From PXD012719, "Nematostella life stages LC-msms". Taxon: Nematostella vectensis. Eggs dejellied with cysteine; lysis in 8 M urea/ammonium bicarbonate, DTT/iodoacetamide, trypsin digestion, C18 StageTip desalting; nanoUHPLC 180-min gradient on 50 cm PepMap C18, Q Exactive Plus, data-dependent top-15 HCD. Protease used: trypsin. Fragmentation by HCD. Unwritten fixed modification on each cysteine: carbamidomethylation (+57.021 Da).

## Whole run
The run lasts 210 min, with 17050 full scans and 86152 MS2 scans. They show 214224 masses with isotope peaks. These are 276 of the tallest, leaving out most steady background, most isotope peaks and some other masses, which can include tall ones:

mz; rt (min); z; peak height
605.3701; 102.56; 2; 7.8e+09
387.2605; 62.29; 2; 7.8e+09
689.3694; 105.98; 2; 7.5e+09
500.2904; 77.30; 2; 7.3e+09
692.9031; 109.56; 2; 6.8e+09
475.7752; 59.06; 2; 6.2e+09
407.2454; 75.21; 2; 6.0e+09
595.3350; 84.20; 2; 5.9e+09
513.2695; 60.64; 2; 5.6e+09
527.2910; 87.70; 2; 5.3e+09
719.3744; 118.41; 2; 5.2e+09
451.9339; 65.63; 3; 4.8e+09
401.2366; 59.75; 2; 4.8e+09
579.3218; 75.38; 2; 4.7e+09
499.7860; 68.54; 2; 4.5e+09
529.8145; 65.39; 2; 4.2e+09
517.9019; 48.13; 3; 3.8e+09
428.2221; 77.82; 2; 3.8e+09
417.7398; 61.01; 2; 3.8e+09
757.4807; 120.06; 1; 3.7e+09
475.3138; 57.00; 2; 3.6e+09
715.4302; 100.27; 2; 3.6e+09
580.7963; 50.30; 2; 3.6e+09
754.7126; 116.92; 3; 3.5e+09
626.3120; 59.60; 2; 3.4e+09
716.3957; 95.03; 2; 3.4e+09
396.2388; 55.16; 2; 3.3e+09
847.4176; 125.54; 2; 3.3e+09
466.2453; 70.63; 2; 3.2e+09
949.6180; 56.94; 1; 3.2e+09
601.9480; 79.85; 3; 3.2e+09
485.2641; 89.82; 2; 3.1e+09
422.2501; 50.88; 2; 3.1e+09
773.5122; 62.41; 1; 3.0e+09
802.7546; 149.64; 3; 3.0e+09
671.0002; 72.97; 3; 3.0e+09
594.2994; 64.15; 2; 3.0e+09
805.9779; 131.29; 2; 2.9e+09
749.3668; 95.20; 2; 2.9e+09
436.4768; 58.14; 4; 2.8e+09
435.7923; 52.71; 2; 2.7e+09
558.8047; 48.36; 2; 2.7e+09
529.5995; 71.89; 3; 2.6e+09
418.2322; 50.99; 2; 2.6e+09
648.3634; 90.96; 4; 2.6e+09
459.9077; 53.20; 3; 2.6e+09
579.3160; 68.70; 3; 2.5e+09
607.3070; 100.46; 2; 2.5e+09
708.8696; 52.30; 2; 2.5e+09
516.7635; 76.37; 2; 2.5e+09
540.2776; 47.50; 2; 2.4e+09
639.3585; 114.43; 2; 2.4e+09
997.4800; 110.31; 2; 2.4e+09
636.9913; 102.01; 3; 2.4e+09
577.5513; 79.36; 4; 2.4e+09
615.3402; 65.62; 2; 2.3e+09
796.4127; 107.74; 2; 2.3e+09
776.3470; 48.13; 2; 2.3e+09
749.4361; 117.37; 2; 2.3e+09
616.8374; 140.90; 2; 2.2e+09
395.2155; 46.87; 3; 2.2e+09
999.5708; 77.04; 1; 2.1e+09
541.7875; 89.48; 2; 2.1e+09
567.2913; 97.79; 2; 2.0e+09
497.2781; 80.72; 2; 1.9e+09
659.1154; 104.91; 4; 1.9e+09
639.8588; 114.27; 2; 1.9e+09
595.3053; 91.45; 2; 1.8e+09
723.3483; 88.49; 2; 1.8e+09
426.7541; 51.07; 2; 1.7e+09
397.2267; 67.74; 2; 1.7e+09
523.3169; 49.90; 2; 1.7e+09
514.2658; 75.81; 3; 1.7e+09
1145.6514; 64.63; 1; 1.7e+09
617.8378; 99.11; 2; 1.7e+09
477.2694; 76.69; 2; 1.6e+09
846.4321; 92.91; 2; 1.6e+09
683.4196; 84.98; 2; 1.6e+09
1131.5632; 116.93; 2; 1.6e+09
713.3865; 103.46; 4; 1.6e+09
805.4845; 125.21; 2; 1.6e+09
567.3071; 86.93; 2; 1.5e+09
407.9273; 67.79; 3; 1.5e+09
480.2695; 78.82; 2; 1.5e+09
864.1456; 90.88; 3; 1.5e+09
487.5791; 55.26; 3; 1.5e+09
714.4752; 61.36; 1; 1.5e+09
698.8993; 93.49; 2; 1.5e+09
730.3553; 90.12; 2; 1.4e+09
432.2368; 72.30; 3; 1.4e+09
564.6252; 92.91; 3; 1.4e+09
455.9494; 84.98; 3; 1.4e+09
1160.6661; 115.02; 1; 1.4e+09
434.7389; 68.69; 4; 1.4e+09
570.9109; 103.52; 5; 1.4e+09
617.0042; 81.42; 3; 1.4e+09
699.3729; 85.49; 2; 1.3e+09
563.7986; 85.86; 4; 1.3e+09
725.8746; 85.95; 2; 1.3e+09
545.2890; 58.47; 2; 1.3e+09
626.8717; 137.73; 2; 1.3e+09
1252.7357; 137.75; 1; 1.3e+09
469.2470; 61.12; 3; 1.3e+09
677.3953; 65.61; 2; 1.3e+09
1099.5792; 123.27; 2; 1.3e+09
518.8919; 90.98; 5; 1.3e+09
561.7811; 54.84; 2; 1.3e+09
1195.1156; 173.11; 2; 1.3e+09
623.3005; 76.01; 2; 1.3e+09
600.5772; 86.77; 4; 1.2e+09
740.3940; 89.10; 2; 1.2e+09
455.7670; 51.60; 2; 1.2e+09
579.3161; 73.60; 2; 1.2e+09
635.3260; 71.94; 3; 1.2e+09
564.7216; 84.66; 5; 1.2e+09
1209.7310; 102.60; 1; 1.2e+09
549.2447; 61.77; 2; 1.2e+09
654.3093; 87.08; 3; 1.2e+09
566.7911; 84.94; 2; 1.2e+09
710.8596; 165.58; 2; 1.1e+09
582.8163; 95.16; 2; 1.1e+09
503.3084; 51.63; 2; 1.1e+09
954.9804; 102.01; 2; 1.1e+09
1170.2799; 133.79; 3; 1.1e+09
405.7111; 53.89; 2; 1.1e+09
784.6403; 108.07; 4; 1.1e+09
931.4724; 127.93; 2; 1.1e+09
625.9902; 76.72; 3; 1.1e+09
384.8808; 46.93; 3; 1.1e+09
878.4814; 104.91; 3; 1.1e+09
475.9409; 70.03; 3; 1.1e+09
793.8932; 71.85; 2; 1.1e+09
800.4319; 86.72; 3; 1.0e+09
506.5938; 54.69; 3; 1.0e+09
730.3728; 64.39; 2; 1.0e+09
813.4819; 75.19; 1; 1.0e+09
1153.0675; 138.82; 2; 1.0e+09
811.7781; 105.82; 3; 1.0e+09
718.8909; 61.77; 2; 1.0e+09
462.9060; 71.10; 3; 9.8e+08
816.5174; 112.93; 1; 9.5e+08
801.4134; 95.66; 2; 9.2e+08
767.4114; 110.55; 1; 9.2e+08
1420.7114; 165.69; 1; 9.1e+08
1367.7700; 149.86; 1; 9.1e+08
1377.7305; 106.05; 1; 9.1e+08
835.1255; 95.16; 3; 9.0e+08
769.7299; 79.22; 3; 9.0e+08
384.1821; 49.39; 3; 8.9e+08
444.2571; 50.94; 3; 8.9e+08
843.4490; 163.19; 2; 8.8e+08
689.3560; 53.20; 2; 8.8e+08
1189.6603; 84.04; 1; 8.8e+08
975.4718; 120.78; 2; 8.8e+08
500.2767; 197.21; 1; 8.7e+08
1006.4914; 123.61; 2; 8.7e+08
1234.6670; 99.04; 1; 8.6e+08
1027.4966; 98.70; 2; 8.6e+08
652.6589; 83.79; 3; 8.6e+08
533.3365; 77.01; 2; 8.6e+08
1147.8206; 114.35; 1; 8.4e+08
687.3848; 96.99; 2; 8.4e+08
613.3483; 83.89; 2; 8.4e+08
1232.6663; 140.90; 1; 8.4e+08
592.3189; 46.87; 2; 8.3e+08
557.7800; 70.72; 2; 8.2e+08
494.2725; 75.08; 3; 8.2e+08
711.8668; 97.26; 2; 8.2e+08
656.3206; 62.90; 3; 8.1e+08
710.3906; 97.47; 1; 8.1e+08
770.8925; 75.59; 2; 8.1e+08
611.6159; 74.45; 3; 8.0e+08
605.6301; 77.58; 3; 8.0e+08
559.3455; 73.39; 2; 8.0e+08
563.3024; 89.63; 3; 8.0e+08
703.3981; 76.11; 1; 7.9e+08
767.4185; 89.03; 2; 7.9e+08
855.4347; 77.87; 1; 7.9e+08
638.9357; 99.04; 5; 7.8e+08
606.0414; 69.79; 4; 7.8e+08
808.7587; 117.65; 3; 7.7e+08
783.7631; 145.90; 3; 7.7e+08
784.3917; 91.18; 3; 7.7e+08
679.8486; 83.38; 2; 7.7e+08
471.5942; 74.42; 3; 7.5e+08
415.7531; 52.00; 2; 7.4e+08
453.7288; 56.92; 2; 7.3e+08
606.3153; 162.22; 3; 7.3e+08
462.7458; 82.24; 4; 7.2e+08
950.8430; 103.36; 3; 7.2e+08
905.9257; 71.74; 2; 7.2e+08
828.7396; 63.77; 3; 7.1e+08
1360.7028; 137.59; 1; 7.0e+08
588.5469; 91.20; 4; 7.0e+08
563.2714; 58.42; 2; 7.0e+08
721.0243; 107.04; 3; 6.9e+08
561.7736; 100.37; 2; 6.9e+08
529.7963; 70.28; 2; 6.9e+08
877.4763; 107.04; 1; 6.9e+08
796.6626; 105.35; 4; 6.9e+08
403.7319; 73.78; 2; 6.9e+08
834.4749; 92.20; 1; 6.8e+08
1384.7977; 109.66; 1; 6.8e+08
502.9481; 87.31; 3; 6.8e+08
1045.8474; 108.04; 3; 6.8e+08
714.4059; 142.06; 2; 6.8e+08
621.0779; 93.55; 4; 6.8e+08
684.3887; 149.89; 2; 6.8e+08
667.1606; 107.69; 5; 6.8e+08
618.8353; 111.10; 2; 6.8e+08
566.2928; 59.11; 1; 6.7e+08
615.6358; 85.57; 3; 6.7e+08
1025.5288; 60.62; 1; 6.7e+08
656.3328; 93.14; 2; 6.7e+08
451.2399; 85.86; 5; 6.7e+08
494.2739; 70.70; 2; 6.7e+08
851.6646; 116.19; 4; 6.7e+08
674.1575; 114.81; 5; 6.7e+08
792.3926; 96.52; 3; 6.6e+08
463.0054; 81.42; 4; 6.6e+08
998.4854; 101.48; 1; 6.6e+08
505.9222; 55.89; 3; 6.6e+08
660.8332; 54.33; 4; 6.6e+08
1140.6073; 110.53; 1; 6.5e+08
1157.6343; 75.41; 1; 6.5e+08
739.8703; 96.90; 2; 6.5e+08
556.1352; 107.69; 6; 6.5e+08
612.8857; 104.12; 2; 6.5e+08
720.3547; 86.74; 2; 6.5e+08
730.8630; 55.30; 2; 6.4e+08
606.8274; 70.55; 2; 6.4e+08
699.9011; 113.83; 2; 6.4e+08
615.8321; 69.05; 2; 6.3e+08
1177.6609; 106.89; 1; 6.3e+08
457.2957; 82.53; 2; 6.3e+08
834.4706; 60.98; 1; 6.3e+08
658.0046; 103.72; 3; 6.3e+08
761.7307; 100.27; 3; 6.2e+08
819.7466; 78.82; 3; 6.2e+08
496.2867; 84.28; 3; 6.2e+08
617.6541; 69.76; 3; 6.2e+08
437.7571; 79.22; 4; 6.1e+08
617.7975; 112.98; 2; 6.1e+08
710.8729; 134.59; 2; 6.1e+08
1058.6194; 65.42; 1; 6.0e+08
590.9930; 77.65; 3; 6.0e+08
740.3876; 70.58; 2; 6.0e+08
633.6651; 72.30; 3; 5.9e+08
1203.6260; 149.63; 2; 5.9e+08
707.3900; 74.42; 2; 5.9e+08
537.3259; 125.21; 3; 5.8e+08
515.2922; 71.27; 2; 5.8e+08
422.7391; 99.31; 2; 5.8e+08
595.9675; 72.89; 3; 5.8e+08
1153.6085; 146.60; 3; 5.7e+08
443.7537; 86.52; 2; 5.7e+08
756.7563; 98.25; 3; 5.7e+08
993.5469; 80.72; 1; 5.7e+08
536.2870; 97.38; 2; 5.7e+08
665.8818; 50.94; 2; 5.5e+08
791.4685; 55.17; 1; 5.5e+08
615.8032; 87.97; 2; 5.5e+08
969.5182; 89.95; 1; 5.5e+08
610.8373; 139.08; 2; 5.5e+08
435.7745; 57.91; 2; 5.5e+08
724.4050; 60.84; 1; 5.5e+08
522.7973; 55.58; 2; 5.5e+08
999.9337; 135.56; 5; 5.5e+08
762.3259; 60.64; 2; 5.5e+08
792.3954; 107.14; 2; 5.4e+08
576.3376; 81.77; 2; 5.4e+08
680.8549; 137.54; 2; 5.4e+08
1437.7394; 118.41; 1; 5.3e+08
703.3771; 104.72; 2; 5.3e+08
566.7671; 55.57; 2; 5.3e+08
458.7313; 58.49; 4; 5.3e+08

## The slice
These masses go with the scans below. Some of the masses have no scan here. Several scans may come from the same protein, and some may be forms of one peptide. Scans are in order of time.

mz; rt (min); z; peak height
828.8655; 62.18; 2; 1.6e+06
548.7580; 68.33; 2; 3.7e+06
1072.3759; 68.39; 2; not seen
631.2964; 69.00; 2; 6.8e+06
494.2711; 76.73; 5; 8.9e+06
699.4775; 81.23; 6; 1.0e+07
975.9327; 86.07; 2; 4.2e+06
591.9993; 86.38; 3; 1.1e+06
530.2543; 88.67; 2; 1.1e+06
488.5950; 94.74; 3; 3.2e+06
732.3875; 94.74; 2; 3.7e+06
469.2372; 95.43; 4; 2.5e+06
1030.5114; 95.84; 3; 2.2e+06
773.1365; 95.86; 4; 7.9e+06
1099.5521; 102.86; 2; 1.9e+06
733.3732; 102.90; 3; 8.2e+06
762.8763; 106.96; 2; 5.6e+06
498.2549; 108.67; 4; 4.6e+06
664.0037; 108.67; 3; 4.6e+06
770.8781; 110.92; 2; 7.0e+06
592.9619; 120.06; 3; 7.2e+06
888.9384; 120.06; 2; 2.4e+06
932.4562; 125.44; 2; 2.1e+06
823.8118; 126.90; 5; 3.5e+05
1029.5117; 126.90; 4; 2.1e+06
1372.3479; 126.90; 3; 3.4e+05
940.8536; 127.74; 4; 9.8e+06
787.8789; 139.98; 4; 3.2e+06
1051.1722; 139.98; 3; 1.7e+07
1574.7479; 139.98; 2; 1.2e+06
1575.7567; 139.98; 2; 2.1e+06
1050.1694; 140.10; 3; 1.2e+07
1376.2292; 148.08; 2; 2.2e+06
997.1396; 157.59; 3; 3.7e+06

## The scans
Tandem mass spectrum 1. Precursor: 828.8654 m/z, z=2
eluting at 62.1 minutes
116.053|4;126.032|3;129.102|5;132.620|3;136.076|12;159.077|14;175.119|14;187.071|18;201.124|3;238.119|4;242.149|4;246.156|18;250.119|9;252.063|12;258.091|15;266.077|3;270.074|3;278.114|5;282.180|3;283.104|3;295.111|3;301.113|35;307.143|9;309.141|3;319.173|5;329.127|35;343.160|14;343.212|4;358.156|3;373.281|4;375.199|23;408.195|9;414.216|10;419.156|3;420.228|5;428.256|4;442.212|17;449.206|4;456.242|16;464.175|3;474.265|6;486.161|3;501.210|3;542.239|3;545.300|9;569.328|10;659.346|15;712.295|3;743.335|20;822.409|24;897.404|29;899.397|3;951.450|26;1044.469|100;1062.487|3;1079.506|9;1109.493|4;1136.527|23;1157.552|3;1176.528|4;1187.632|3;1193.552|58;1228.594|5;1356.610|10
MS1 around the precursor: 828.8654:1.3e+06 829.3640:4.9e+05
Explained peaks:
136.08 → imm. Y
159.08 → a2
175.12 → y1
187.07 → b2
246.16 → y2
250.12 → internal NY-CO
278.11 → internal NY
283.10 → b3-H2O
301.11 → b3
375.20 → y3
464.18 → b4
474.27 → y4
545.30 → y5
659.35 → y6
822.41 → y7
951.45 → y8
1062.49 → y9-NH3
1079.51 → y9
1136.53 → y10
1176.53 → y11-NH3
1193.55 → y11
1356.61 → y12
Best match: DANYGGQEYNAVEAR
Reliability: 99%
From: Microtubule-associated protein RP/EB family member 1 (NEMVEDRAFT_v1g196354, A7RFB4)

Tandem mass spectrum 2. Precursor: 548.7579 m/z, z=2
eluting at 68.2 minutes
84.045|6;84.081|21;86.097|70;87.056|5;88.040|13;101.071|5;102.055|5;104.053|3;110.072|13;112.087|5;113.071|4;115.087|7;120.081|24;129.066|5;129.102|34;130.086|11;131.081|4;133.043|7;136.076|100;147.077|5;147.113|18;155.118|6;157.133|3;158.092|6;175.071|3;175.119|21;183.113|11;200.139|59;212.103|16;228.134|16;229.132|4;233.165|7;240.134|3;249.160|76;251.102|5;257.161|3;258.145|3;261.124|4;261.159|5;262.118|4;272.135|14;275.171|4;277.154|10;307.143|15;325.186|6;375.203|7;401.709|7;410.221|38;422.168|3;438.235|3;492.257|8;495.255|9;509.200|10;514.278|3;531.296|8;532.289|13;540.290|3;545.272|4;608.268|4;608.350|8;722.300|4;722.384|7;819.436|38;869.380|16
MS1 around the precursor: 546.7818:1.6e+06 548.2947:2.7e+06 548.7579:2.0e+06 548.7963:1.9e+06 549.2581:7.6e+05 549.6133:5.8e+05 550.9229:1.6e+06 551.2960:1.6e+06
Explained peaks:
84.08 → imm. K-NH3
86.10 → imm. L/I
87.06 → a1
88.04 → imm. D
120.08 → imm. F
129.10 → y1-H2O
130.09 → y1-NH3
133.04 → imm. C(cam)
147.11 → y1
200.14 → a2
228.13 → b2
307.14 → y2
375.20 → b3
422.17 → y3
509.20 → y4
608.27 → y5
722.30 → y6
869.38 → y7
Best match: NLFNVSDCK
Reliability: 99%
From: RRM domain-containing protein (NEMVEDRAFT_v1g113484, A7SCN6)
Likely also present: YLPNLGYQK (2+), giving y2 275.17, b2 277.15, y3 438.24, y4 495.26, y6 722.38, y7 819.44

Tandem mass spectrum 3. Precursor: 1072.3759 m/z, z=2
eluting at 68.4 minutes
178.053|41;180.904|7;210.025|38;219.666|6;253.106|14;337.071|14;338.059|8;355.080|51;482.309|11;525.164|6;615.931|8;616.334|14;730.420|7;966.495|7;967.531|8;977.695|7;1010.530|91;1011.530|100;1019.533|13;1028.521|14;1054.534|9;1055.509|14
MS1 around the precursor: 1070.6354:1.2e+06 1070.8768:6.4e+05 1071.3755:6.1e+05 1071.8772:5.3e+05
Explained peaks: no ion series assigned
Best match: no confident match

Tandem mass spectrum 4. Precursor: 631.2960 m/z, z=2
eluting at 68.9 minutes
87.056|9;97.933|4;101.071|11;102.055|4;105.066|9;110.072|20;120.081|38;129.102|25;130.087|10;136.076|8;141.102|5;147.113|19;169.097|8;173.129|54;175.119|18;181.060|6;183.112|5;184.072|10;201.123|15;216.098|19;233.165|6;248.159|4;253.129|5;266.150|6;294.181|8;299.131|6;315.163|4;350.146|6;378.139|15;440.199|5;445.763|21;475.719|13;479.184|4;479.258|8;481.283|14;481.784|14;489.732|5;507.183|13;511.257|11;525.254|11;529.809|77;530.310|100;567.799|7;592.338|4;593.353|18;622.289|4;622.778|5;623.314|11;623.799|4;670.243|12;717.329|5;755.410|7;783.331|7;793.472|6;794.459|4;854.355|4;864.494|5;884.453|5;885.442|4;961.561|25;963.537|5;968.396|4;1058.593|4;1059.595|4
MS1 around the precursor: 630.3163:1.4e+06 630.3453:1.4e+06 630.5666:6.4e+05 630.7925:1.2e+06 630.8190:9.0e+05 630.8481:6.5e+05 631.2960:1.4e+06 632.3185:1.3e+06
Explained peaks:
87.06 → imm. N
101.07 → imm. Q
102.06 → imm. E
110.07 → imm. H
120.08 → imm. F
129.10 → y1-H2O
130.09 → y1-NH3
136.08 → imm. Y
147.11 → y1
294.18 → y2
350.15 → a3
378.14 → b3
479.18 → a4
479.26 → y4
507.18 → b4
511.26 → y8++
592.34 → y5
622.29 → prec-H2O++
622.78 → prec-NH3++
670.24 → b5
755.41 → y6
783.33 → b6
854.36 → b7
884.45 → y7
968.40 → b8
Best match: (-17.03)-QEHEYIANFK
Reliability: 99%
From: Microtubule-associated protein RP/EB family member 1 (NEMVEDRAFT_v1g196354, A7RFB4)

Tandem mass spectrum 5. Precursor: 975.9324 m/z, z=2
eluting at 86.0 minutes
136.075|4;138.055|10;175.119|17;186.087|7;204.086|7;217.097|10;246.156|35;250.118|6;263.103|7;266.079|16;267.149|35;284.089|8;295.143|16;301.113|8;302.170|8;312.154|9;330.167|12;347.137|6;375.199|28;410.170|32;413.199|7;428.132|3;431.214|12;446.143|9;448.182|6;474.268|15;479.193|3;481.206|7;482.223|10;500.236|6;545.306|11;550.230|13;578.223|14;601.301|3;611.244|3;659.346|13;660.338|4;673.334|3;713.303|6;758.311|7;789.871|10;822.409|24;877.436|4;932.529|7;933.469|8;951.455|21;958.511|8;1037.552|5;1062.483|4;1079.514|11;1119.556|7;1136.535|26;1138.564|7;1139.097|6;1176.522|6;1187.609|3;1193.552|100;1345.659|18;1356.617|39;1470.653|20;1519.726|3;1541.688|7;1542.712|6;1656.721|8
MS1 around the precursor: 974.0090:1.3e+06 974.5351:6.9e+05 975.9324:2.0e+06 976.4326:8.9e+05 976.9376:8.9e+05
Relative to scan 1, this peptide measures about 294.13 Da heavier. Shared peaks include that scan's y5, y6, y7, y8, y9, y10, y11 and y12. Shifted by that mass: that scan's b2 to 481.21 (b4 here), b4 to 758.31 (b6 here).
Explained peaks:
136.08 → imm. Y
175.12 → y1
186.09 → internal AN
246.16 → y2
263.10 → internal FD
267.15 → a2
295.14 → b2
301.11 → internal DAN
375.20 → y3
410.17 → b3
448.18 → internal FDAN
474.27 → y4
481.21 → b4
545.31 → y5
578.22 → b5-NH3
659.35 → y6
758.31 → b6
822.41 → y7
951.46 → y8
1062.48 → y9-NH3
1079.51 → y9
1136.54 → y10
1176.52 → y11-NH3
1193.55 → y11
1356.62 → y12
1470.65 → y13
1541.69 → y14
1656.72 → y15
Best match: FFDANYGGQEYNAVEAR
Reliability: 99%
From: Microtubule-associated protein RP/EB family member 1 (NEMVEDRAFT_v1g196354, A7RFB4)

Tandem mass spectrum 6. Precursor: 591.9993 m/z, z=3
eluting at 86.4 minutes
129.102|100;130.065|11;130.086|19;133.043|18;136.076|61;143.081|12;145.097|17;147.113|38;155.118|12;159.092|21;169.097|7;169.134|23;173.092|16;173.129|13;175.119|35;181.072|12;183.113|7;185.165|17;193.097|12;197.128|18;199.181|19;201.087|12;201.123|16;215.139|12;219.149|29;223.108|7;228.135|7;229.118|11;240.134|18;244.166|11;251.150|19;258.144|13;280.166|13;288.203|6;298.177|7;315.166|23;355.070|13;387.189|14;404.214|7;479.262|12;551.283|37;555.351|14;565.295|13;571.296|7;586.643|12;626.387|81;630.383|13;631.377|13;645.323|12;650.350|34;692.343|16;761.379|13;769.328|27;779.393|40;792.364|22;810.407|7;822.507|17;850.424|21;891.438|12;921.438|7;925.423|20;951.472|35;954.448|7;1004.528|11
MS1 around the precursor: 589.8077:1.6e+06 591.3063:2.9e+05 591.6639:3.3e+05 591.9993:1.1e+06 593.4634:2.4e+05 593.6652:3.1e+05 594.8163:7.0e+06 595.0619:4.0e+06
Explained peaks:
129.10 → y1-H2O
130.09 → y1-NH3
147.11 → y1
258.14 → y2-H2O
280.17 → internal PVT-H2O
298.18 → internal PVT
387.19 → y3-NH3
404.21 → y3
551.28 → y4
555.35 → b5
565.30 → y10-H2O++
626.39 → b6
650.35 → y5
761.38 → y6-H2O
779.39 → y6
822.51 → b8
850.42 → y7
951.47 → y8
Best match: KIAELAPVTAEVFQEK with an M+1 precursor
Reliability: 99%
From: C2H2-type domain-containing protein (NEMVEDRAFT_v1g184519, A7S1H2)

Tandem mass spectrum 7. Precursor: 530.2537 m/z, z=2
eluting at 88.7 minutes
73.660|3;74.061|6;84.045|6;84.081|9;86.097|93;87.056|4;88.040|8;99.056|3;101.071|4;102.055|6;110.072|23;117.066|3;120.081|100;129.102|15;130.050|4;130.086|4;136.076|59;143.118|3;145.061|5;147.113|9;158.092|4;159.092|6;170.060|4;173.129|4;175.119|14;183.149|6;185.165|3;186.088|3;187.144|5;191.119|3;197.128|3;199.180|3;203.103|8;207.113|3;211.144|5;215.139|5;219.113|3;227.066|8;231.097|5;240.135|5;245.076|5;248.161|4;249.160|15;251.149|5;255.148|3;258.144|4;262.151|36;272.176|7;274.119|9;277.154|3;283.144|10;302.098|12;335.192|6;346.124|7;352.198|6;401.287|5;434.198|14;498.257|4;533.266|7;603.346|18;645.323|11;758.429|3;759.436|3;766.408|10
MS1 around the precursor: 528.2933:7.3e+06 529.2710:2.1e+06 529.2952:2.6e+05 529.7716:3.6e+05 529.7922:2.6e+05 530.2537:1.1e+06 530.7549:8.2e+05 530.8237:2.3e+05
Explained peaks:
74.06 → imm. T
84.08 → imm. K-NH3
86.10 → imm. L/I
88.04 → imm. D
102.06 → a1
120.08 → imm. F
129.10 → y1-H2O
130.05 → b1
130.09 → y1-NH3
136.08 → imm. Y
147.11 → y1
227.07 → b2-H2O
245.08 → b2
248.16 → y2
302.10 → b3
335.19 → y3
498.26 → y4
645.32 → y5
Best match: (+42.01)-SDGIFYSTK
Reliability: 99%
From: Cyclin-dependent kinases regulatory subunit (NEMVEDRAFT_v1g240356, A7RSA5)

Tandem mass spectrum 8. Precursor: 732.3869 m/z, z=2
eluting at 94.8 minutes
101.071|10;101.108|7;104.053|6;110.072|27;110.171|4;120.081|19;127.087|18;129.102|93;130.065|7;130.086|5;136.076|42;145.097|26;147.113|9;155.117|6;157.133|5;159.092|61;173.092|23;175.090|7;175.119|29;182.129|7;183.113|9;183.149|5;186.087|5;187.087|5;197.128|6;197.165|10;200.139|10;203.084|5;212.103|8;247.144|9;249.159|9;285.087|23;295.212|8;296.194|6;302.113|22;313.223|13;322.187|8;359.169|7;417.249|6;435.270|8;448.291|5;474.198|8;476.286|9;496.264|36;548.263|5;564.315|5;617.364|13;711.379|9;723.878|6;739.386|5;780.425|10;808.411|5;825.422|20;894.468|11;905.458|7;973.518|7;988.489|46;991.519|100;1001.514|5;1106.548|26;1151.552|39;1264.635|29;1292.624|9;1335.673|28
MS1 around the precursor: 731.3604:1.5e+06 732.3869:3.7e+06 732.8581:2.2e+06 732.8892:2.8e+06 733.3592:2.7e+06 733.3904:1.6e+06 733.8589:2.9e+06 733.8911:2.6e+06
Explained peaks:
101.11 → a1
120.08 → imm. F
136.08 → imm. Y
175.12 → y1
182.13 → b2-H2O
183.11 → b2-NH3
200.14 → b2
295.21 → b3-H2O
296.19 → b3-NH3
313.22 → b3
322.19 → y2
435.27 → y3
448.29 → a4
476.29 → b4
564.32 → y4
711.38 → y5
723.88 → prec-NH3++
825.42 → y6
988.49 → y7
1151.55 → y8
1264.64 → y9
1335.67 → y10
Best match: KALYYNFELFR
Reliability: 99%
From: RRM domain-containing protein (NEMVEDRAFT_v1g113484, A7SCN6)

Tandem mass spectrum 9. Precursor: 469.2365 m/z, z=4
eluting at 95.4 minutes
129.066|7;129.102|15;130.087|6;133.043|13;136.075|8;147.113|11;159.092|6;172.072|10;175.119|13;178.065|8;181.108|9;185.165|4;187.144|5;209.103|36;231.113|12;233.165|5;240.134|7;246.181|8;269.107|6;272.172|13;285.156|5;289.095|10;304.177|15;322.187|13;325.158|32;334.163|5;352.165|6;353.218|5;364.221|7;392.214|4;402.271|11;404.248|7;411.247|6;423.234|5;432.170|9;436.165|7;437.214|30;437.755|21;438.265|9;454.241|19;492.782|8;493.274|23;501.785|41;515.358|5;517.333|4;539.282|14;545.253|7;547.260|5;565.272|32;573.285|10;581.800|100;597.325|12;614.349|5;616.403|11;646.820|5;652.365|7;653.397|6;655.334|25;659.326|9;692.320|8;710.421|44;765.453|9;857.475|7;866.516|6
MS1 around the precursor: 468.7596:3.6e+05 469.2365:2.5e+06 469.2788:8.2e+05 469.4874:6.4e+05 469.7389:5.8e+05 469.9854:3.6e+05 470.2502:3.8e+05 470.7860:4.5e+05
Explained peaks:
133.04 → imm. C(cam)
159.09 → imm. W
175.12 → y1
181.11 → a2
209.10 → b2
272.17 → y2
289.10 → internal CQ
304.18 → b3-H2O
322.19 → b3
364.22 → y5++
411.25 → y3-NH3
436.17 → internal QFC
437.21 → b4
437.76 → y6++
493.27 → y7-NH3++
501.79 → y7++
547.26 → b5-H2O
565.27 → b5
573.29 → y8-NH3++
581.80 → y8++
597.33 → y4-NH3
614.35 → y4
646.82 → y9-NH3++
655.33 → y9++
857.48 → y6-NH3
Best match: HALDQFCQFLWRPR
Reliability: 99%
From: RRM domain-containing protein (NEMVEDRAFT_v1g113484, A7SCN6)

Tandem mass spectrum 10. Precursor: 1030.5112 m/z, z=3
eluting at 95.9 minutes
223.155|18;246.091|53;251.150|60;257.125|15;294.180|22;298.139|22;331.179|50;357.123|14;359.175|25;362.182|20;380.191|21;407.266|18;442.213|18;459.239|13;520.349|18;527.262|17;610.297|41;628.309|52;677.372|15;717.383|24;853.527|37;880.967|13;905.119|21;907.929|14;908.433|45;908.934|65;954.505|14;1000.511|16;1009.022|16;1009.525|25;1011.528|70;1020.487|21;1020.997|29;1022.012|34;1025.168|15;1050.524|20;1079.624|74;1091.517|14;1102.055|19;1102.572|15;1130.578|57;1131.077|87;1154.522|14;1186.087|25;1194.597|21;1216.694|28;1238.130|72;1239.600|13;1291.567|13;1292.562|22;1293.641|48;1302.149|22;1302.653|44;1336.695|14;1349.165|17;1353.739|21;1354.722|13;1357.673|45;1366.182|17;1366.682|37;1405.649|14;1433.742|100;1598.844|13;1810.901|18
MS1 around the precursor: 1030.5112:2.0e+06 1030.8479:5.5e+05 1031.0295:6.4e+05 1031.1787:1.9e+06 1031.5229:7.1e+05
Explained peaks:
246.09 → b3
294.18 → y2
331.18 → a4
359.18 → b4
407.27 → y3
520.35 → y4
677.37 → y11++
853.53 → y7
880.97 → y14++
1000.51 → y16-NH3++
1009.02 → y16++
1009.53 → y16++ iso1
1079.62 → y9
1102.06 → y17++
1130.58 → y18++
1131.08 → y18++ iso1
1186.09 → y19-NH3++
1194.60 → y19++
1216.69 → y10
1238.13 → y20++
1293.64 → y21-NH3++
1302.15 → y21++
1302.65 → y21++ iso1
1353.74 → y11
1357.67 → y22-NH3++
1366.18 → y22++
1366.68 → y22++ iso1
Best match: GMGIQQSQGWQQYMIHHPEPHVLLFK
Reliability: 99%
From: Cyclin-dependent kinases regulatory subunit (NEMVEDRAFT_v1g240356, A7RSA5)

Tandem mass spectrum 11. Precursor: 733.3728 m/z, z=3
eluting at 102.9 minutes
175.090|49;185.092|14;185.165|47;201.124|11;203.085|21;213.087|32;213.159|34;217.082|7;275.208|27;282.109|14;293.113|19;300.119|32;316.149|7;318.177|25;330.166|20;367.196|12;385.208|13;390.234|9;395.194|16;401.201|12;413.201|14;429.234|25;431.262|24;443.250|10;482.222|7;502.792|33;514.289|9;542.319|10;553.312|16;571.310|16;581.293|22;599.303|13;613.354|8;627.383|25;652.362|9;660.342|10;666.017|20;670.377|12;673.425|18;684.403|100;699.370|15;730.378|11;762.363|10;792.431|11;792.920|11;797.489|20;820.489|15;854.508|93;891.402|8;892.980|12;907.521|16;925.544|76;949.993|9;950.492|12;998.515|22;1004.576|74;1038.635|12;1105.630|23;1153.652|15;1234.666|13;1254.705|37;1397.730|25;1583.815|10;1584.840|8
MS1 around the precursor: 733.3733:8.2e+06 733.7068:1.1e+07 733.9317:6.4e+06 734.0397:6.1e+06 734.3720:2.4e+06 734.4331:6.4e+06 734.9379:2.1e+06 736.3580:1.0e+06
Explained peaks:
175.09 → a2
203.09 → b2
275.21 → y2
282.11 → internal PDS-H2O
300.12 → internal PDS
316.15 → internal DSI
390.23 → y3
413.20 → internal PDSI
431.26 → internal FGLL
502.79 → y9++
553.31 → y10++
599.30 → internal PDSISV
666.02 → y18+++
673.43 → y6
699.37 → y12++
820.49 → y7
907.52 → y8
949.99 → y17++
950.49 → y17++ iso1
998.52 → y18++
1004.58 → y9
1105.63 → y10
1234.67 → y11
1397.73 → y12
1583.82 → y14
Best match: MAPDSISVYETPSFGLLDKK
Reliability: 99%
From: RRM domain-containing protein (NEMVEDRAFT_v1g113484, A7SCN6)

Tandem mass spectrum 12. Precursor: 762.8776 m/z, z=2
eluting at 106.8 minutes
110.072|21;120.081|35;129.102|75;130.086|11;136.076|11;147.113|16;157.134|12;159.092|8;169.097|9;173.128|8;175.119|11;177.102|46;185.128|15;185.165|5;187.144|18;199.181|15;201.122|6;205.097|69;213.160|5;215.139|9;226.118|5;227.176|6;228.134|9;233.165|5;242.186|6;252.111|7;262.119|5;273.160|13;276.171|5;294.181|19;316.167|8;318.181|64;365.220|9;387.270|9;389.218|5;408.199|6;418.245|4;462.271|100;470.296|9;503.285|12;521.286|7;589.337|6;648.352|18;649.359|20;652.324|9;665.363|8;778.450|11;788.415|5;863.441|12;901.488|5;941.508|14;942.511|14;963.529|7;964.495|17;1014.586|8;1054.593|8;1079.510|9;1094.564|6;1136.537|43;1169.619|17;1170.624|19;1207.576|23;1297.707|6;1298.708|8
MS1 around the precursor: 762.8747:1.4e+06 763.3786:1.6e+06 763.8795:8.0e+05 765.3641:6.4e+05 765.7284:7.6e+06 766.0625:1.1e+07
Explained peaks:
120.08 → imm. F
129.10 → y1-H2O
130.09 → y1-NH3
147.11 → y1
157.13 → internal LA-CO
159.09 → imm. W
169.10 → internal PA
177.10 → a2
185.13 → internal LA
205.10 → b2
276.17 → y2-H2O
294.18 → y2
316.17 → internal PAF
318.18 → b3
365.22 → y3
389.22 → b4
462.27 → y4
648.35 → y5
652.32 → y12-NH3++
863.44 → y7
964.50 → y8
1079.51 → y9
1136.54 → y10
1207.58 → y11
Best match: GFLAGDTSQWPAFK
Reliability: 99%
From: RRM domain-containing protein (NEMVEDRAFT_v1g113484, A7SCN6)

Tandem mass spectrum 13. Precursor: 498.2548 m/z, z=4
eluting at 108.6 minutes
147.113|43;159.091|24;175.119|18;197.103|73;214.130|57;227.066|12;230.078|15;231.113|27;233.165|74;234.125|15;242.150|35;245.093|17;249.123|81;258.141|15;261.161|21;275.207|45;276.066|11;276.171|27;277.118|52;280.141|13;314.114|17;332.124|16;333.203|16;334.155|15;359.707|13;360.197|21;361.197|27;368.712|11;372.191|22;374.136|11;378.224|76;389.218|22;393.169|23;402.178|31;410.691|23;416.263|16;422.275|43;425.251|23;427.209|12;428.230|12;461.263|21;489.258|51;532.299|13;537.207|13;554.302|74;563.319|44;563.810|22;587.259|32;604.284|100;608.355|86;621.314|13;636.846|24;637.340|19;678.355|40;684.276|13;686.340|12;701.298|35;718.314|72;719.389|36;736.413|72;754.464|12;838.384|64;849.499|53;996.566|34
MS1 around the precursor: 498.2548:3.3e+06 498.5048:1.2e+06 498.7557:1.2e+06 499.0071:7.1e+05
Explained peaks:
147.11 → y1
159.09 → imm. W
197.10 → b2-NH3
214.13 → b2
230.08 → internal DN
233.17 → internal FL-CO
242.15 → internal LQ
249.12 → internal FE-CO
261.16 → internal FL
275.21 → y2
276.17 → internal FK
277.12 → internal FE
333.20 → a3
334.16 → internal WF
360.20 → y5-NH3++
361.20 → b3
368.71 → y5++
389.22 → internal FLQ
422.28 → y3
425.25 → y6++
428.23 → internal LQW
461.26 → a4
489.26 → b4
554.30 → y8-H2O++
587.26 → b5-NH3
604.28 → b5
608.36 → y4
636.85 → y9++
701.30 → b6-NH3
719.39 → y5-NH3
736.41 → y5
849.50 → y6
996.57 → y7
Best match: GRFQDNFEFLQWFKK
Reliability: 99%
From: Microtubule-associated protein RP/EB family member 1 (NEMVEDRAFT_v1g196354, A7RFB4)

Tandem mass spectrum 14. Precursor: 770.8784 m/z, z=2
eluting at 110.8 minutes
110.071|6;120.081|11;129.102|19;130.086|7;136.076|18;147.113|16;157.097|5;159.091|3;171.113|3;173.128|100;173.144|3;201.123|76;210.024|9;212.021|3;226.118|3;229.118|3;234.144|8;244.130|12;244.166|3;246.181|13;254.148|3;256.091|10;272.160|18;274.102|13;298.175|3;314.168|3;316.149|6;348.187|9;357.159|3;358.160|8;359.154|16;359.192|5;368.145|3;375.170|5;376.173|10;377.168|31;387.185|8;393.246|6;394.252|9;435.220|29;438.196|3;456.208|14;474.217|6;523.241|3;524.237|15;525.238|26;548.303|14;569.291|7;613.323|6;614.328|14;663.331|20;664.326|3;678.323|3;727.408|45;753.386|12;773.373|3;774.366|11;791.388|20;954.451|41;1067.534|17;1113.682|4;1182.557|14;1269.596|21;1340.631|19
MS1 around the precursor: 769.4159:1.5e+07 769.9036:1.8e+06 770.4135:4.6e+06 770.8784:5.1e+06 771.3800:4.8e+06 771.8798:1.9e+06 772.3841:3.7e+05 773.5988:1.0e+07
Explained peaks:
129.10 → y1-H2O
130.09 → y1-NH3
136.08 → imm. Y
147.11 → y1
173.13 → a2
201.12 → b2
229.12 → internal DL
234.14 → y2
244.17 → a3
254.15 → b3-H2O
256.09 → internal ASD-H2O
272.16 → b3
274.10 → internal ASD
316.15 → internal SDL
348.19 → y3
359.19 → b4
387.19 → internal LASD
435.22 → y4
456.21 → b5-H2O
474.22 → b5
548.30 → y5
569.29 → b6-H2O
663.33 → y6
773.37 → y7-H2O
774.37 → y7-NH3
791.39 → y7
954.45 → y8
1067.53 → y9
1182.56 → y10
1269.60 → y11
1340.63 → y12
Best match: SLASDLYQDLSNSK
Reliability: 99%
From: Sugar phosphate phosphatase (NEMVEDRAFT_v1g163606, A7RWT7)

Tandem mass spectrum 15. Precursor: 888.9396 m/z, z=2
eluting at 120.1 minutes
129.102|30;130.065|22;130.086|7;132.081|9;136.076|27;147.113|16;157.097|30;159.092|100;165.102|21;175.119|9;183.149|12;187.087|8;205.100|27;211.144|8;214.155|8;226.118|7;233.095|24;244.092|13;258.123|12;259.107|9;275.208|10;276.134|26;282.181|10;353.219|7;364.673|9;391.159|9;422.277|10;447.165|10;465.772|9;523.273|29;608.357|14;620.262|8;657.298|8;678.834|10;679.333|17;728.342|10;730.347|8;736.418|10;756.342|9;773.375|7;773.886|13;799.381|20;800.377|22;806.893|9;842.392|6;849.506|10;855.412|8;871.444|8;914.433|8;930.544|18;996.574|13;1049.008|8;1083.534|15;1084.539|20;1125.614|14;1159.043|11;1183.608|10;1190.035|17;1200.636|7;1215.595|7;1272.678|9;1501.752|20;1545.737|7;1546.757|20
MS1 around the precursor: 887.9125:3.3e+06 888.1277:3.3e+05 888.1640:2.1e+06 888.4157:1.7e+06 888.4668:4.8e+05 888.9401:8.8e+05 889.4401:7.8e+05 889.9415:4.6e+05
Compared with scan 13, this peptide measures about 213.13 Da lighter. Recurring here: scan 13's y1, y2, y3, y4, y5, y6 and y7. Shifted by that mass: that scan's b4 to 276.13 (b2 here), b5 to 391.16 (b3 here).
Explained peaks:
129.10 → y1-H2O
130.09 → y1-NH3
147.11 → y1
159.09 → imm. W
258.12 → b2-H2O
259.11 → b2-NH3
275.21 → y2
276.13 → b2
391.16 → b3
422.28 → y3
608.36 → y4
736.42 → y5
806.89 → b12-H2O++
849.51 → y6
996.57 → y7
1125.61 → y8
1272.68 → y9
1501.75 → y11
Best match: FQDNFEFLQWFKK
Reliability: 99%
From: Microtubule-associated protein RP/EB family member 1 (NEMVEDRAFT_v1g196354, A7RFB4)

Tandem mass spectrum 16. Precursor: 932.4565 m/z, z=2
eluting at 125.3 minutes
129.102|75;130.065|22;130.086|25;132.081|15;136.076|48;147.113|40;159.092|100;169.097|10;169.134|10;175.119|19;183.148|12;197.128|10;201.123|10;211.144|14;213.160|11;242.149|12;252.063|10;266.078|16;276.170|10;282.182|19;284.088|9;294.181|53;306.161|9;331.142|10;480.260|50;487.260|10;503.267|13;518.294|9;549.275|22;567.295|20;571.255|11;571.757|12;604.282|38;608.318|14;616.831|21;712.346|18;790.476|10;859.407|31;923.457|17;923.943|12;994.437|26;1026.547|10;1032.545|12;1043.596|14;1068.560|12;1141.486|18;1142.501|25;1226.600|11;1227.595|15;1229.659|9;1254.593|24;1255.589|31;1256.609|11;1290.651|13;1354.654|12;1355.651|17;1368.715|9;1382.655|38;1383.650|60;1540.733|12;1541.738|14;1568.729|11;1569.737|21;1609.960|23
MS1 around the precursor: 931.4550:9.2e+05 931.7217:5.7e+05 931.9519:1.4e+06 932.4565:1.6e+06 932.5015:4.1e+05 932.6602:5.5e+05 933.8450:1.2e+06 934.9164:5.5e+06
Explained peaks:
129.10 → y1-H2O
130.09 → y1-NH3
147.11 → y1
159.09 → imm. W
276.17 → y2-H2O
294.18 → y2
480.26 → y3
571.26 → b9++
571.76 → b9++ iso1
604.28 → b5
608.32 → y4
994.44 → b8
1226.60 → a10
1227.60 → a10 iso1
1254.59 → b10
1255.59 → b10 iso1
1354.65 → a11
1355.65 → y10-H2O
1382.66 → b11
1383.65 → b11 iso1
1540.73 → a12
1541.74 → a12 iso1
1568.73 → b12
1569.74 → b12 iso1
Best match: GRFQDNFEFLQWFK with an M+2 precursor
Reliability: 99%
From: Microtubule-associated protein RP/EB family member 1 (NEMVEDRAFT_v1g196354, A7RFB4)

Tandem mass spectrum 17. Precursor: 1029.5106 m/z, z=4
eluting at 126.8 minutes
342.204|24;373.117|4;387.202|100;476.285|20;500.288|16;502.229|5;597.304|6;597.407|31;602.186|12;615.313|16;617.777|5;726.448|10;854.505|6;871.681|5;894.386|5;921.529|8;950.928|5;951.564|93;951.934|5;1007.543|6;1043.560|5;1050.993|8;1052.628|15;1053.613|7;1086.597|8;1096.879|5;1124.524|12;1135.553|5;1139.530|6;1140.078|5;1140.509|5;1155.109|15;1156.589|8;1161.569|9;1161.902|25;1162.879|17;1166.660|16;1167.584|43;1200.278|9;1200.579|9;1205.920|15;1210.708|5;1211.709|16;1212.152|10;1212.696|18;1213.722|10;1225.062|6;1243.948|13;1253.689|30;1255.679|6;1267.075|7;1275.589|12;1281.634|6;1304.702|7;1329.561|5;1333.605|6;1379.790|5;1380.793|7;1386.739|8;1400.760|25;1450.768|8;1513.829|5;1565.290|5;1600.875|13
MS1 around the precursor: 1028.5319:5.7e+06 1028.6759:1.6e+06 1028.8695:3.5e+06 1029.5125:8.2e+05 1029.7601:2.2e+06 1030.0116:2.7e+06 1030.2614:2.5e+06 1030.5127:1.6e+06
Explained peaks:
342.20 → internal LLD
373.12 → internal PDC
387.20 → b3
476.29 → y8++
500.29 → b4
597.30 → b5-H2O
597.41 → y5
602.19 → internal PDCND
615.31 → b5
726.45 → y6
854.51 → y7
921.53 → y16++
951.56 → y8
1007.54 → y18++
1052.63 → y9
1086.60 → y20++
1096.88 → y29+++
1155.11 → y21++
1166.66 → y10
1167.58 → y31+++
1205.92 → y32+++
1253.69 → y11
1304.70 → y24++
1400.76 → y12
1513.83 → y13
1600.88 → y14
Best match: SWLLDPDCNDQYSVIHSAGDKLSIFSNTPQEPILVR
Reliability: 99%
From: RRM domain-containing protein (NEMVEDRAFT_v1g113484, A7SCN6)

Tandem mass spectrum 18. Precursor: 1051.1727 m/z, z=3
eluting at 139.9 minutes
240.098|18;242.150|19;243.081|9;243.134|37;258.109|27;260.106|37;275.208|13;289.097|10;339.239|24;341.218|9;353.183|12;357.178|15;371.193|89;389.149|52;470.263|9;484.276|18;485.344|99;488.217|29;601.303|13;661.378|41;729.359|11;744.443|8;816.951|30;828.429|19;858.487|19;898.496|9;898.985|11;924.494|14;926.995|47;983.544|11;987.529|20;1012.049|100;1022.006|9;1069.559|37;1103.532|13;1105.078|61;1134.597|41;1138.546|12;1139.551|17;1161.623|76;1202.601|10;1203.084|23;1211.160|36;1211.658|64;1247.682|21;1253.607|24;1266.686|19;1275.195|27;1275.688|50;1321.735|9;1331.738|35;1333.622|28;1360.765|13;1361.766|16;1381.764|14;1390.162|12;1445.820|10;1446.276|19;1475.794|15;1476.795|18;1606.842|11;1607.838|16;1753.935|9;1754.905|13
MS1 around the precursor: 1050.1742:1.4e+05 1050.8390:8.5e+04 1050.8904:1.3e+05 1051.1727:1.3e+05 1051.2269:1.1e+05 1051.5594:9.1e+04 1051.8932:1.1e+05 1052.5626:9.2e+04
Explained peaks:
243.13 → b2
275.21 → y2
339.24 → internal PLK
353.18 → b3-H2O
371.19 → b3
484.28 → b4
485.34 → y4
744.44 → y6
858.49 → y7
987.53 → y8
1103.53 → y17++
1134.60 → y9
1247.68 → y10
1333.62 → y22++
1360.77 → y11
1361.77 → y11 iso1
1390.16 → y23++
1475.79 → y12
1476.80 → y12 iso1
1606.84 → y13
1607.84 → y13 iso1
Best match: IEQLCTGAAYCQ(+0.98)FMDLLFENCVPLKK with an M+2 precursor
Reliability: 75%
Other contenders: IEQLCTGAAYCQFMDLLFENCVPLKK with an M+3 precursor (15%)
The 1 Da shift has two readings: isotope or deamidation.
From: Microtubule-associated protein RP/EB family member 1 (NEMVEDRAFT_v1g196354, A7RFB4)

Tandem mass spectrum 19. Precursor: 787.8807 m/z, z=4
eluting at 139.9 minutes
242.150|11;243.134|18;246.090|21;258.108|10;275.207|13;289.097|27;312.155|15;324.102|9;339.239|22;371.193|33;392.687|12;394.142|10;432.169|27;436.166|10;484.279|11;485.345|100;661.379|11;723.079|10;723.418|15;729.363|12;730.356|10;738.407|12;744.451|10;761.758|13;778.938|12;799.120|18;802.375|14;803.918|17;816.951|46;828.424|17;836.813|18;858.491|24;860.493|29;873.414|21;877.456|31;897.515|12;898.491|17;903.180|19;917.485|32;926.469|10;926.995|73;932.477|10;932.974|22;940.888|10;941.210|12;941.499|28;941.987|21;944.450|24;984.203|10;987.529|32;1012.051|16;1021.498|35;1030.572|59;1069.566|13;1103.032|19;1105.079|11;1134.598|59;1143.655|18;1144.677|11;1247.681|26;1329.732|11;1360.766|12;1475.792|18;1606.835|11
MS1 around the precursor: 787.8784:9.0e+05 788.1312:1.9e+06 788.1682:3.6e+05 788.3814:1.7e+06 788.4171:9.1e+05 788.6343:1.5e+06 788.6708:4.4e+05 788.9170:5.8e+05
Explained peaks:
242.15 → internal QL
243.13 → b2
258.11 → internal EQ
275.21 → y2
289.10 → internal CQ
324.10 → internal YC
339.24 → internal PLK
371.19 → b3
394.14 → internal FMD
436.17 → internal CQF
484.28 → b4
485.35 → y4
738.41 → y12++
744.45 → y6
802.38 → b7
803.92 → y13++
858.49 → y7
873.41 → b8
877.46 → y14++
932.48 → y15-H2O++
932.97 → y15-NH3++
944.45 → b9
987.53 → y8
1021.50 → y16++
1103.03 → y17++
1134.60 → y9
1247.68 → y10
1360.77 → y11
1475.79 → y12
1606.84 → y13
Best match: IEQLCTGAAYCQFMDLLFENCVPLKK
Reliability: 99%
From: Microtubule-associated protein RP/EB family member 1 (NEMVEDRAFT_v1g196354, A7RFB4)

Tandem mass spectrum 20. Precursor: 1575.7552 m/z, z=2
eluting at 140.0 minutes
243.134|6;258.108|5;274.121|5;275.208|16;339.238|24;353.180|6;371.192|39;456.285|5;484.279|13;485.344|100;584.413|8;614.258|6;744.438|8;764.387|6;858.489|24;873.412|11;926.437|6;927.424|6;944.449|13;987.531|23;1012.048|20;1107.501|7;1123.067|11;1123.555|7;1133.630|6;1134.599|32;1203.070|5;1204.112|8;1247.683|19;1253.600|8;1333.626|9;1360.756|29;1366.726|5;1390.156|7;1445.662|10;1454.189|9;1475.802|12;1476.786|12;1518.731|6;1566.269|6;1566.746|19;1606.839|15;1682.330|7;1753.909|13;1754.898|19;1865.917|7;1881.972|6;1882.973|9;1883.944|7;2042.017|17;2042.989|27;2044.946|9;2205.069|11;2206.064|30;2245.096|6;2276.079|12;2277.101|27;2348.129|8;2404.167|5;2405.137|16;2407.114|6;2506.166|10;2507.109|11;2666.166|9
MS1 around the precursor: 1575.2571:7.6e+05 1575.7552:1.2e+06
Explained peaks:
243.13 → b2
258.11 → internal EQ
274.12 → internal LC
275.21 → y2
339.24 → internal PLK
353.18 → b3-H2O
371.19 → b3
456.29 → a4
484.28 → b4
485.34 → y4
584.41 → y5
744.44 → y6
858.49 → y7
873.41 → b8
926.44 → b9-H2O
927.42 → b9-NH3
944.45 → b9
987.53 → y8
1107.50 → b10
1134.60 → y9
1203.07 → y20++
1247.68 → y10
1253.60 → y21++
1333.63 → y22++
1360.76 → y11
1390.16 → y23++
1445.66 → y24-NH3++
1454.19 → y24++
1475.80 → y12
1518.73 → y25++
1566.27 → prec-H2O++
1566.75 → prec-NH3++
1606.84 → y13
1753.91 → y14
1754.90 → y14 iso1
1865.92 → y15-NH3
1882.97 → y15
2042.99 → y16
2206.06 → y17
2277.10 → y18
2348.13 → y19
2405.14 → y20
2506.17 → y21
2666.17 → y22
Best match: IEQLCTGAAYCQ(+0.98)FMDLLFENCVPLKK with an M+1 precursor
Reliability: 90%
From: Microtubule-associated protein RP/EB family member 1 (NEMVEDRAFT_v1g196354, A7RFB4)

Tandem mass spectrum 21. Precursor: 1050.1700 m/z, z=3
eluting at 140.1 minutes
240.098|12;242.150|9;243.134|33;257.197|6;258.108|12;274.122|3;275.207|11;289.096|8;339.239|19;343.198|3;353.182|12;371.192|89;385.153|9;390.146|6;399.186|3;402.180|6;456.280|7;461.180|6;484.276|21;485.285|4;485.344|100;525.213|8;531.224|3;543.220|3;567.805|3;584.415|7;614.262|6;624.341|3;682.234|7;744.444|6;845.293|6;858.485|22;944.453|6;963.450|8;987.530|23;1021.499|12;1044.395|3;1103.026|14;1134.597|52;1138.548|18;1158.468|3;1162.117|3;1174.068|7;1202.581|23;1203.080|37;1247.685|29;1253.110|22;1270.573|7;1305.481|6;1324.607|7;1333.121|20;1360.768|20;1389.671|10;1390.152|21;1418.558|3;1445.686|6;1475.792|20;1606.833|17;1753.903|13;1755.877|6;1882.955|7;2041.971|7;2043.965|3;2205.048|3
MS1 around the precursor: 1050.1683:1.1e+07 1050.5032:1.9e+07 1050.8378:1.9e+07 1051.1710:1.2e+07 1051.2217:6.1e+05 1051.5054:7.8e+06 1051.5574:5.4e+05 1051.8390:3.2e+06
The same neutral mass as scan 19, at another charge and at about the same time. The peaks in common include that scan's y8, y9, y10, y11, y12, y13, y16++ and y17++.
Explained peaks:
240.10 → internal EQ-H2O
242.15 → internal QL
243.13 → b2
257.20 → y2-H2O
258.11 → internal EQ
274.12 → internal LC
275.21 → y2
289.10 → internal CQ
339.24 → internal PLK
343.20 → a3
353.18 → b3-H2O
371.19 → b3
390.15 → internal CTGA
402.18 → internal QLC
456.28 → a4
484.28 → b4
485.34 → y4
531.22 → internal EQLC
567.81 → y9++
584.42 → y5
624.34 → y10++
744.44 → y6
858.49 → y7
944.45 → b9
987.53 → y8
1021.50 → y16++
1103.03 → y17++
1134.60 → y9
1138.55 → y18++
1174.07 → y19++
1202.58 → y20++
1203.08 → y20++ iso1
1247.69 → y10
1253.11 → y21++
1324.61 → y22-NH3++
1333.12 → y22++
1360.77 → y11
1389.67 → y23++
1475.79 → y12
1606.83 → y13
1753.90 → y14
2041.97 → y16
2205.05 → y17
Best match: IEQLCTGAAYCQFMDLLFENCVPLKK
Reliability: 99%
From: Microtubule-associated protein RP/EB family member 1 (NEMVEDRAFT_v1g196354, A7RFB4)

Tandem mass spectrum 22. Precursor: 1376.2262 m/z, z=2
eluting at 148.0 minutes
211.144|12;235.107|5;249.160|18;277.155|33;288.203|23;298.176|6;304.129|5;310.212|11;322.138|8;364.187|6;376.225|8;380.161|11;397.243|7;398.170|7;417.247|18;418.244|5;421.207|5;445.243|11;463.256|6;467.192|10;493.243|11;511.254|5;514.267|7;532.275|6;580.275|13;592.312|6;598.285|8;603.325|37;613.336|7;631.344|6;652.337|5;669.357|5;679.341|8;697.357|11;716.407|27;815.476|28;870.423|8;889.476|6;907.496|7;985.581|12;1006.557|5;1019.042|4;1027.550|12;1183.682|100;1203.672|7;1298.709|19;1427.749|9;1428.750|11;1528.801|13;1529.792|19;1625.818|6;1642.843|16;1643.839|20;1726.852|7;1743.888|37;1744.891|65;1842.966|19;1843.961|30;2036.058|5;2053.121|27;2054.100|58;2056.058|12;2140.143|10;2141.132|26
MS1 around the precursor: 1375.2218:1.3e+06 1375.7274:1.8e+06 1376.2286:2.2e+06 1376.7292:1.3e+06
Explained peaks:
211.14 → internal PI
235.11 → internal SF
249.16 → a2
277.16 → b2
288.20 → y2
298.18 → internal SPI
304.13 → internal SFS-H2O
310.21 → internal PIV
322.14 → internal SFS
376.23 → b3
397.24 → internal SPIV
417.25 → y3
421.21 → internal VSFS
445.24 → b4-H2O
463.26 → b4
592.31 → b5-H2O
603.33 → y4
669.36 → a6
679.34 → b6-H2O
697.36 → b6
716.41 → y5
815.48 → y6
889.48 → b8-H2O
907.50 → b8
985.58 → y8
1006.56 → b9
1183.68 → y10
1298.71 → y11
1427.75 → y12
1428.75 → y12 iso1
1528.80 → y13
1529.79 → y13 iso1
1625.82 → y14-NH3
1642.84 → y14
1643.84 → y14 iso1
1726.85 → y15-NH3
1743.89 → y15
1744.89 → y15 iso1
1842.97 → y16
1843.96 → y16 iso1
2036.06 → y18-NH3
2140.14 → y19
2141.13 → y19 iso1
Best match: YLVSFSPIVTNTEDPTGIVIWEIR with an M+2 precursor
Reliability: 95%
From: RRM domain-containing protein (NEMVEDRAFT_v1g113484, A7SCN6)

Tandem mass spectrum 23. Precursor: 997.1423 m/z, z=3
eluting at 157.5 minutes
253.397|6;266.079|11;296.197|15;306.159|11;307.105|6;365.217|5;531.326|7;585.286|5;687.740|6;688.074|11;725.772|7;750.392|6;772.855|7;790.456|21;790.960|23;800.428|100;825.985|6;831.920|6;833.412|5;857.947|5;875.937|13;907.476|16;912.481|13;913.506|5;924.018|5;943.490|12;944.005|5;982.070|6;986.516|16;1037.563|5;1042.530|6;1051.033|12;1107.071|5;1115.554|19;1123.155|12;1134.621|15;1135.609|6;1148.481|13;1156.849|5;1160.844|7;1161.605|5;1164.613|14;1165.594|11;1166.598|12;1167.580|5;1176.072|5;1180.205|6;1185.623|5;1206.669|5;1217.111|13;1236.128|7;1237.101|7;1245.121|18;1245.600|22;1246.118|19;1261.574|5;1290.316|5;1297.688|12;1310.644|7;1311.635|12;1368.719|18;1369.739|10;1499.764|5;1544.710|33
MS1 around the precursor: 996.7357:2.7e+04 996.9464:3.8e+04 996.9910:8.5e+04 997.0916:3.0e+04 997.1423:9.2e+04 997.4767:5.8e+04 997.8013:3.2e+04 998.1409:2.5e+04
Explained peaks:
772.86 → y11++
1148.48 → y8
1261.57 → y9
1544.71 → y11
Best match: SLVENAEPAWFTVPWLTCECFLYR with an M+1 precursor
Reliability: 60%
From: Sugar phosphate phosphatase (NEMVEDRAFT_v1g163606, A7RWT7), if the peptide is right

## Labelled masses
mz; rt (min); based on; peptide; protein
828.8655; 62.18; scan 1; DANYGGQEYNAVEAR; Microtubule-associated protein RP/EB family member 1 (A7RFB4)
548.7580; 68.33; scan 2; NLFNVSDCK; RRM domain-containing protein (A7SCN6)
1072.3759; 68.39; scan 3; unknown; -
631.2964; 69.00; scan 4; (-17.03)-QEHEYIANFK; Microtubule-associated protein RP/EB family member 1 (A7RFB4)
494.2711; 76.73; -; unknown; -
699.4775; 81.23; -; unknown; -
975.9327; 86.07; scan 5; FFDANYGGQEYNAVEAR; Microtubule-associated protein RP/EB family member 1 (A7RFB4)
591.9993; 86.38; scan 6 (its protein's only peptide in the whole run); KIAELAPVTAEVFQEK with an M+1 precursor; C2H2-type domain-containing protein (A7S1H2) (rests on one peptide)
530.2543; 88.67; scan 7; (+42.01)-SDGIFYSTK; Cyclin-dependent kinases regulatory subunit (A7RSA5)
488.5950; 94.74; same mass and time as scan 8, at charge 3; KALYYNFELFR; RRM domain-containing protein (A7SCN6)
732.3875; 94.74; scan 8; KALYYNFELFR; RRM domain-containing protein (A7SCN6)
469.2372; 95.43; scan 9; HALDQFCQFLWRPR; RRM domain-containing protein (A7SCN6)
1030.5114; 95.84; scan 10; GMGIQQSQGWQQYMIHHPEPHVLLFK; Cyclin-dependent kinases regulatory subunit (A7RSA5)
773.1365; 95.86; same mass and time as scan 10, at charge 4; GMGIQQSQGWQQYMIHHPEPHVLLFK; Cyclin-dependent kinases regulatory subunit (A7RSA5)
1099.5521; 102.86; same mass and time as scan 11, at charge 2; MAPDSISVYETPSFGLLDKK; RRM domain-containing protein (A7SCN6)
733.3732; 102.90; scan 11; MAPDSISVYETPSFGLLDKK; RRM domain-containing protein (A7SCN6)
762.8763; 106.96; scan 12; GFLAGDTSQWPAFK; RRM domain-containing protein (A7SCN6)
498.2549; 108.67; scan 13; GRFQDNFEFLQWFKK; Microtubule-associated protein RP/EB family member 1 (A7RFB4)
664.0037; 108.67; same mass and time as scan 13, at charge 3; GRFQDNFEFLQWFKK; Microtubule-associated protein RP/EB family member 1 (A7RFB4)
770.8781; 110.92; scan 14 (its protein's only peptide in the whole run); SLASDLYQDLSNSK; Sugar phosphate phosphatase (A7RWT7) (rests on one peptide)
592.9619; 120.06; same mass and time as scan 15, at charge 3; FQDNFEFLQWFKK; Microtubule-associated protein RP/EB family member 1 (A7RFB4)
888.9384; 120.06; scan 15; FQDNFEFLQWFKK; Microtubule-associated protein RP/EB family member 1 (A7RFB4)
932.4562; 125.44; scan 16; GRFQDNFEFLQWFK with an M+2 precursor; Microtubule-associated protein RP/EB family member 1 (A7RFB4)
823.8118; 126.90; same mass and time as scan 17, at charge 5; SWLLDPDCNDQYSVIHSAGDKLSIFSNTPQEPILVR; RRM domain-containing protein (A7SCN6)
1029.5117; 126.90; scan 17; SWLLDPDCNDQYSVIHSAGDKLSIFSNTPQEPILVR; RRM domain-containing protein (A7SCN6)
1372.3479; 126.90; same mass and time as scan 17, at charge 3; SWLLDPDCNDQYSVIHSAGDKLSIFSNTPQEPILVR; RRM domain-containing protein (A7SCN6)
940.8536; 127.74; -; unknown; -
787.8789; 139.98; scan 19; IEQLCTGAAYCQFMDLLFENCVPLKK; Microtubule-associated protein RP/EB family member 1 (A7RFB4)
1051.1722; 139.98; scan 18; IEQLCTGAAYCQ(+0.98)FMDLLFENCVPLKK with an M+2 precursor (uncertain); Microtubule-associated protein RP/EB family member 1 (A7RFB4)
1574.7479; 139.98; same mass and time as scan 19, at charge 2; IEQLCTGAAYCQFMDLLFENCVPLKK; Microtubule-associated protein RP/EB family member 1 (A7RFB4)
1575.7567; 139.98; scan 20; IEQLCTGAAYCQ(+0.98)FMDLLFENCVPLKK with an M+1 precursor; Microtubule-associated protein RP/EB family member 1 (A7RFB4)
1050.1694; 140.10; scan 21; IEQLCTGAAYCQFMDLLFENCVPLKK; Microtubule-associated protein RP/EB family member 1 (A7RFB4)
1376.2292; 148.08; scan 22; YLVSFSPIVTNTEDPTGIVIWEIR with an M+2 precursor; RRM domain-containing protein (A7SCN6)
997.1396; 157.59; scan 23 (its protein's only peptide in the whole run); SLVENAEPAWFTVPWLTCECFLYR with an M+1 precursor (uncertain); Sugar phosphate phosphatase (A7RWT7), if the peptide is right (rests on one peptide)

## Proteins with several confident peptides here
- Scans 1, 4, 5, 13, 15, 16, 18, 19, 20 and 21: 7 peptides of Microtubule-associated protein RP/EB family member 1 (NEMVEDRAFT_v1g196354, A7RFB4). These scans cover residues 35-60, 67-76 and 99-130 of its 211 residues.
- Scans 2, 8, 9, 11, 12, 17 and 22: 7 peptides of RRM domain-containing protein (NEMVEDRAFT_v1g113484, A7SCN6). These scans cover residues 129-164, 221-244, 251-264, 275-294, 342-350, 372-382 and 528-541 of its 647 residues.
- Scans 7 and 10: 2 peptides of Cyclin-dependent kinases regulatory subunit (NEMVEDRAFT_v1g240356, A7RSA5). These scans cover residues 2-10 and 45-70 of its 78 residues.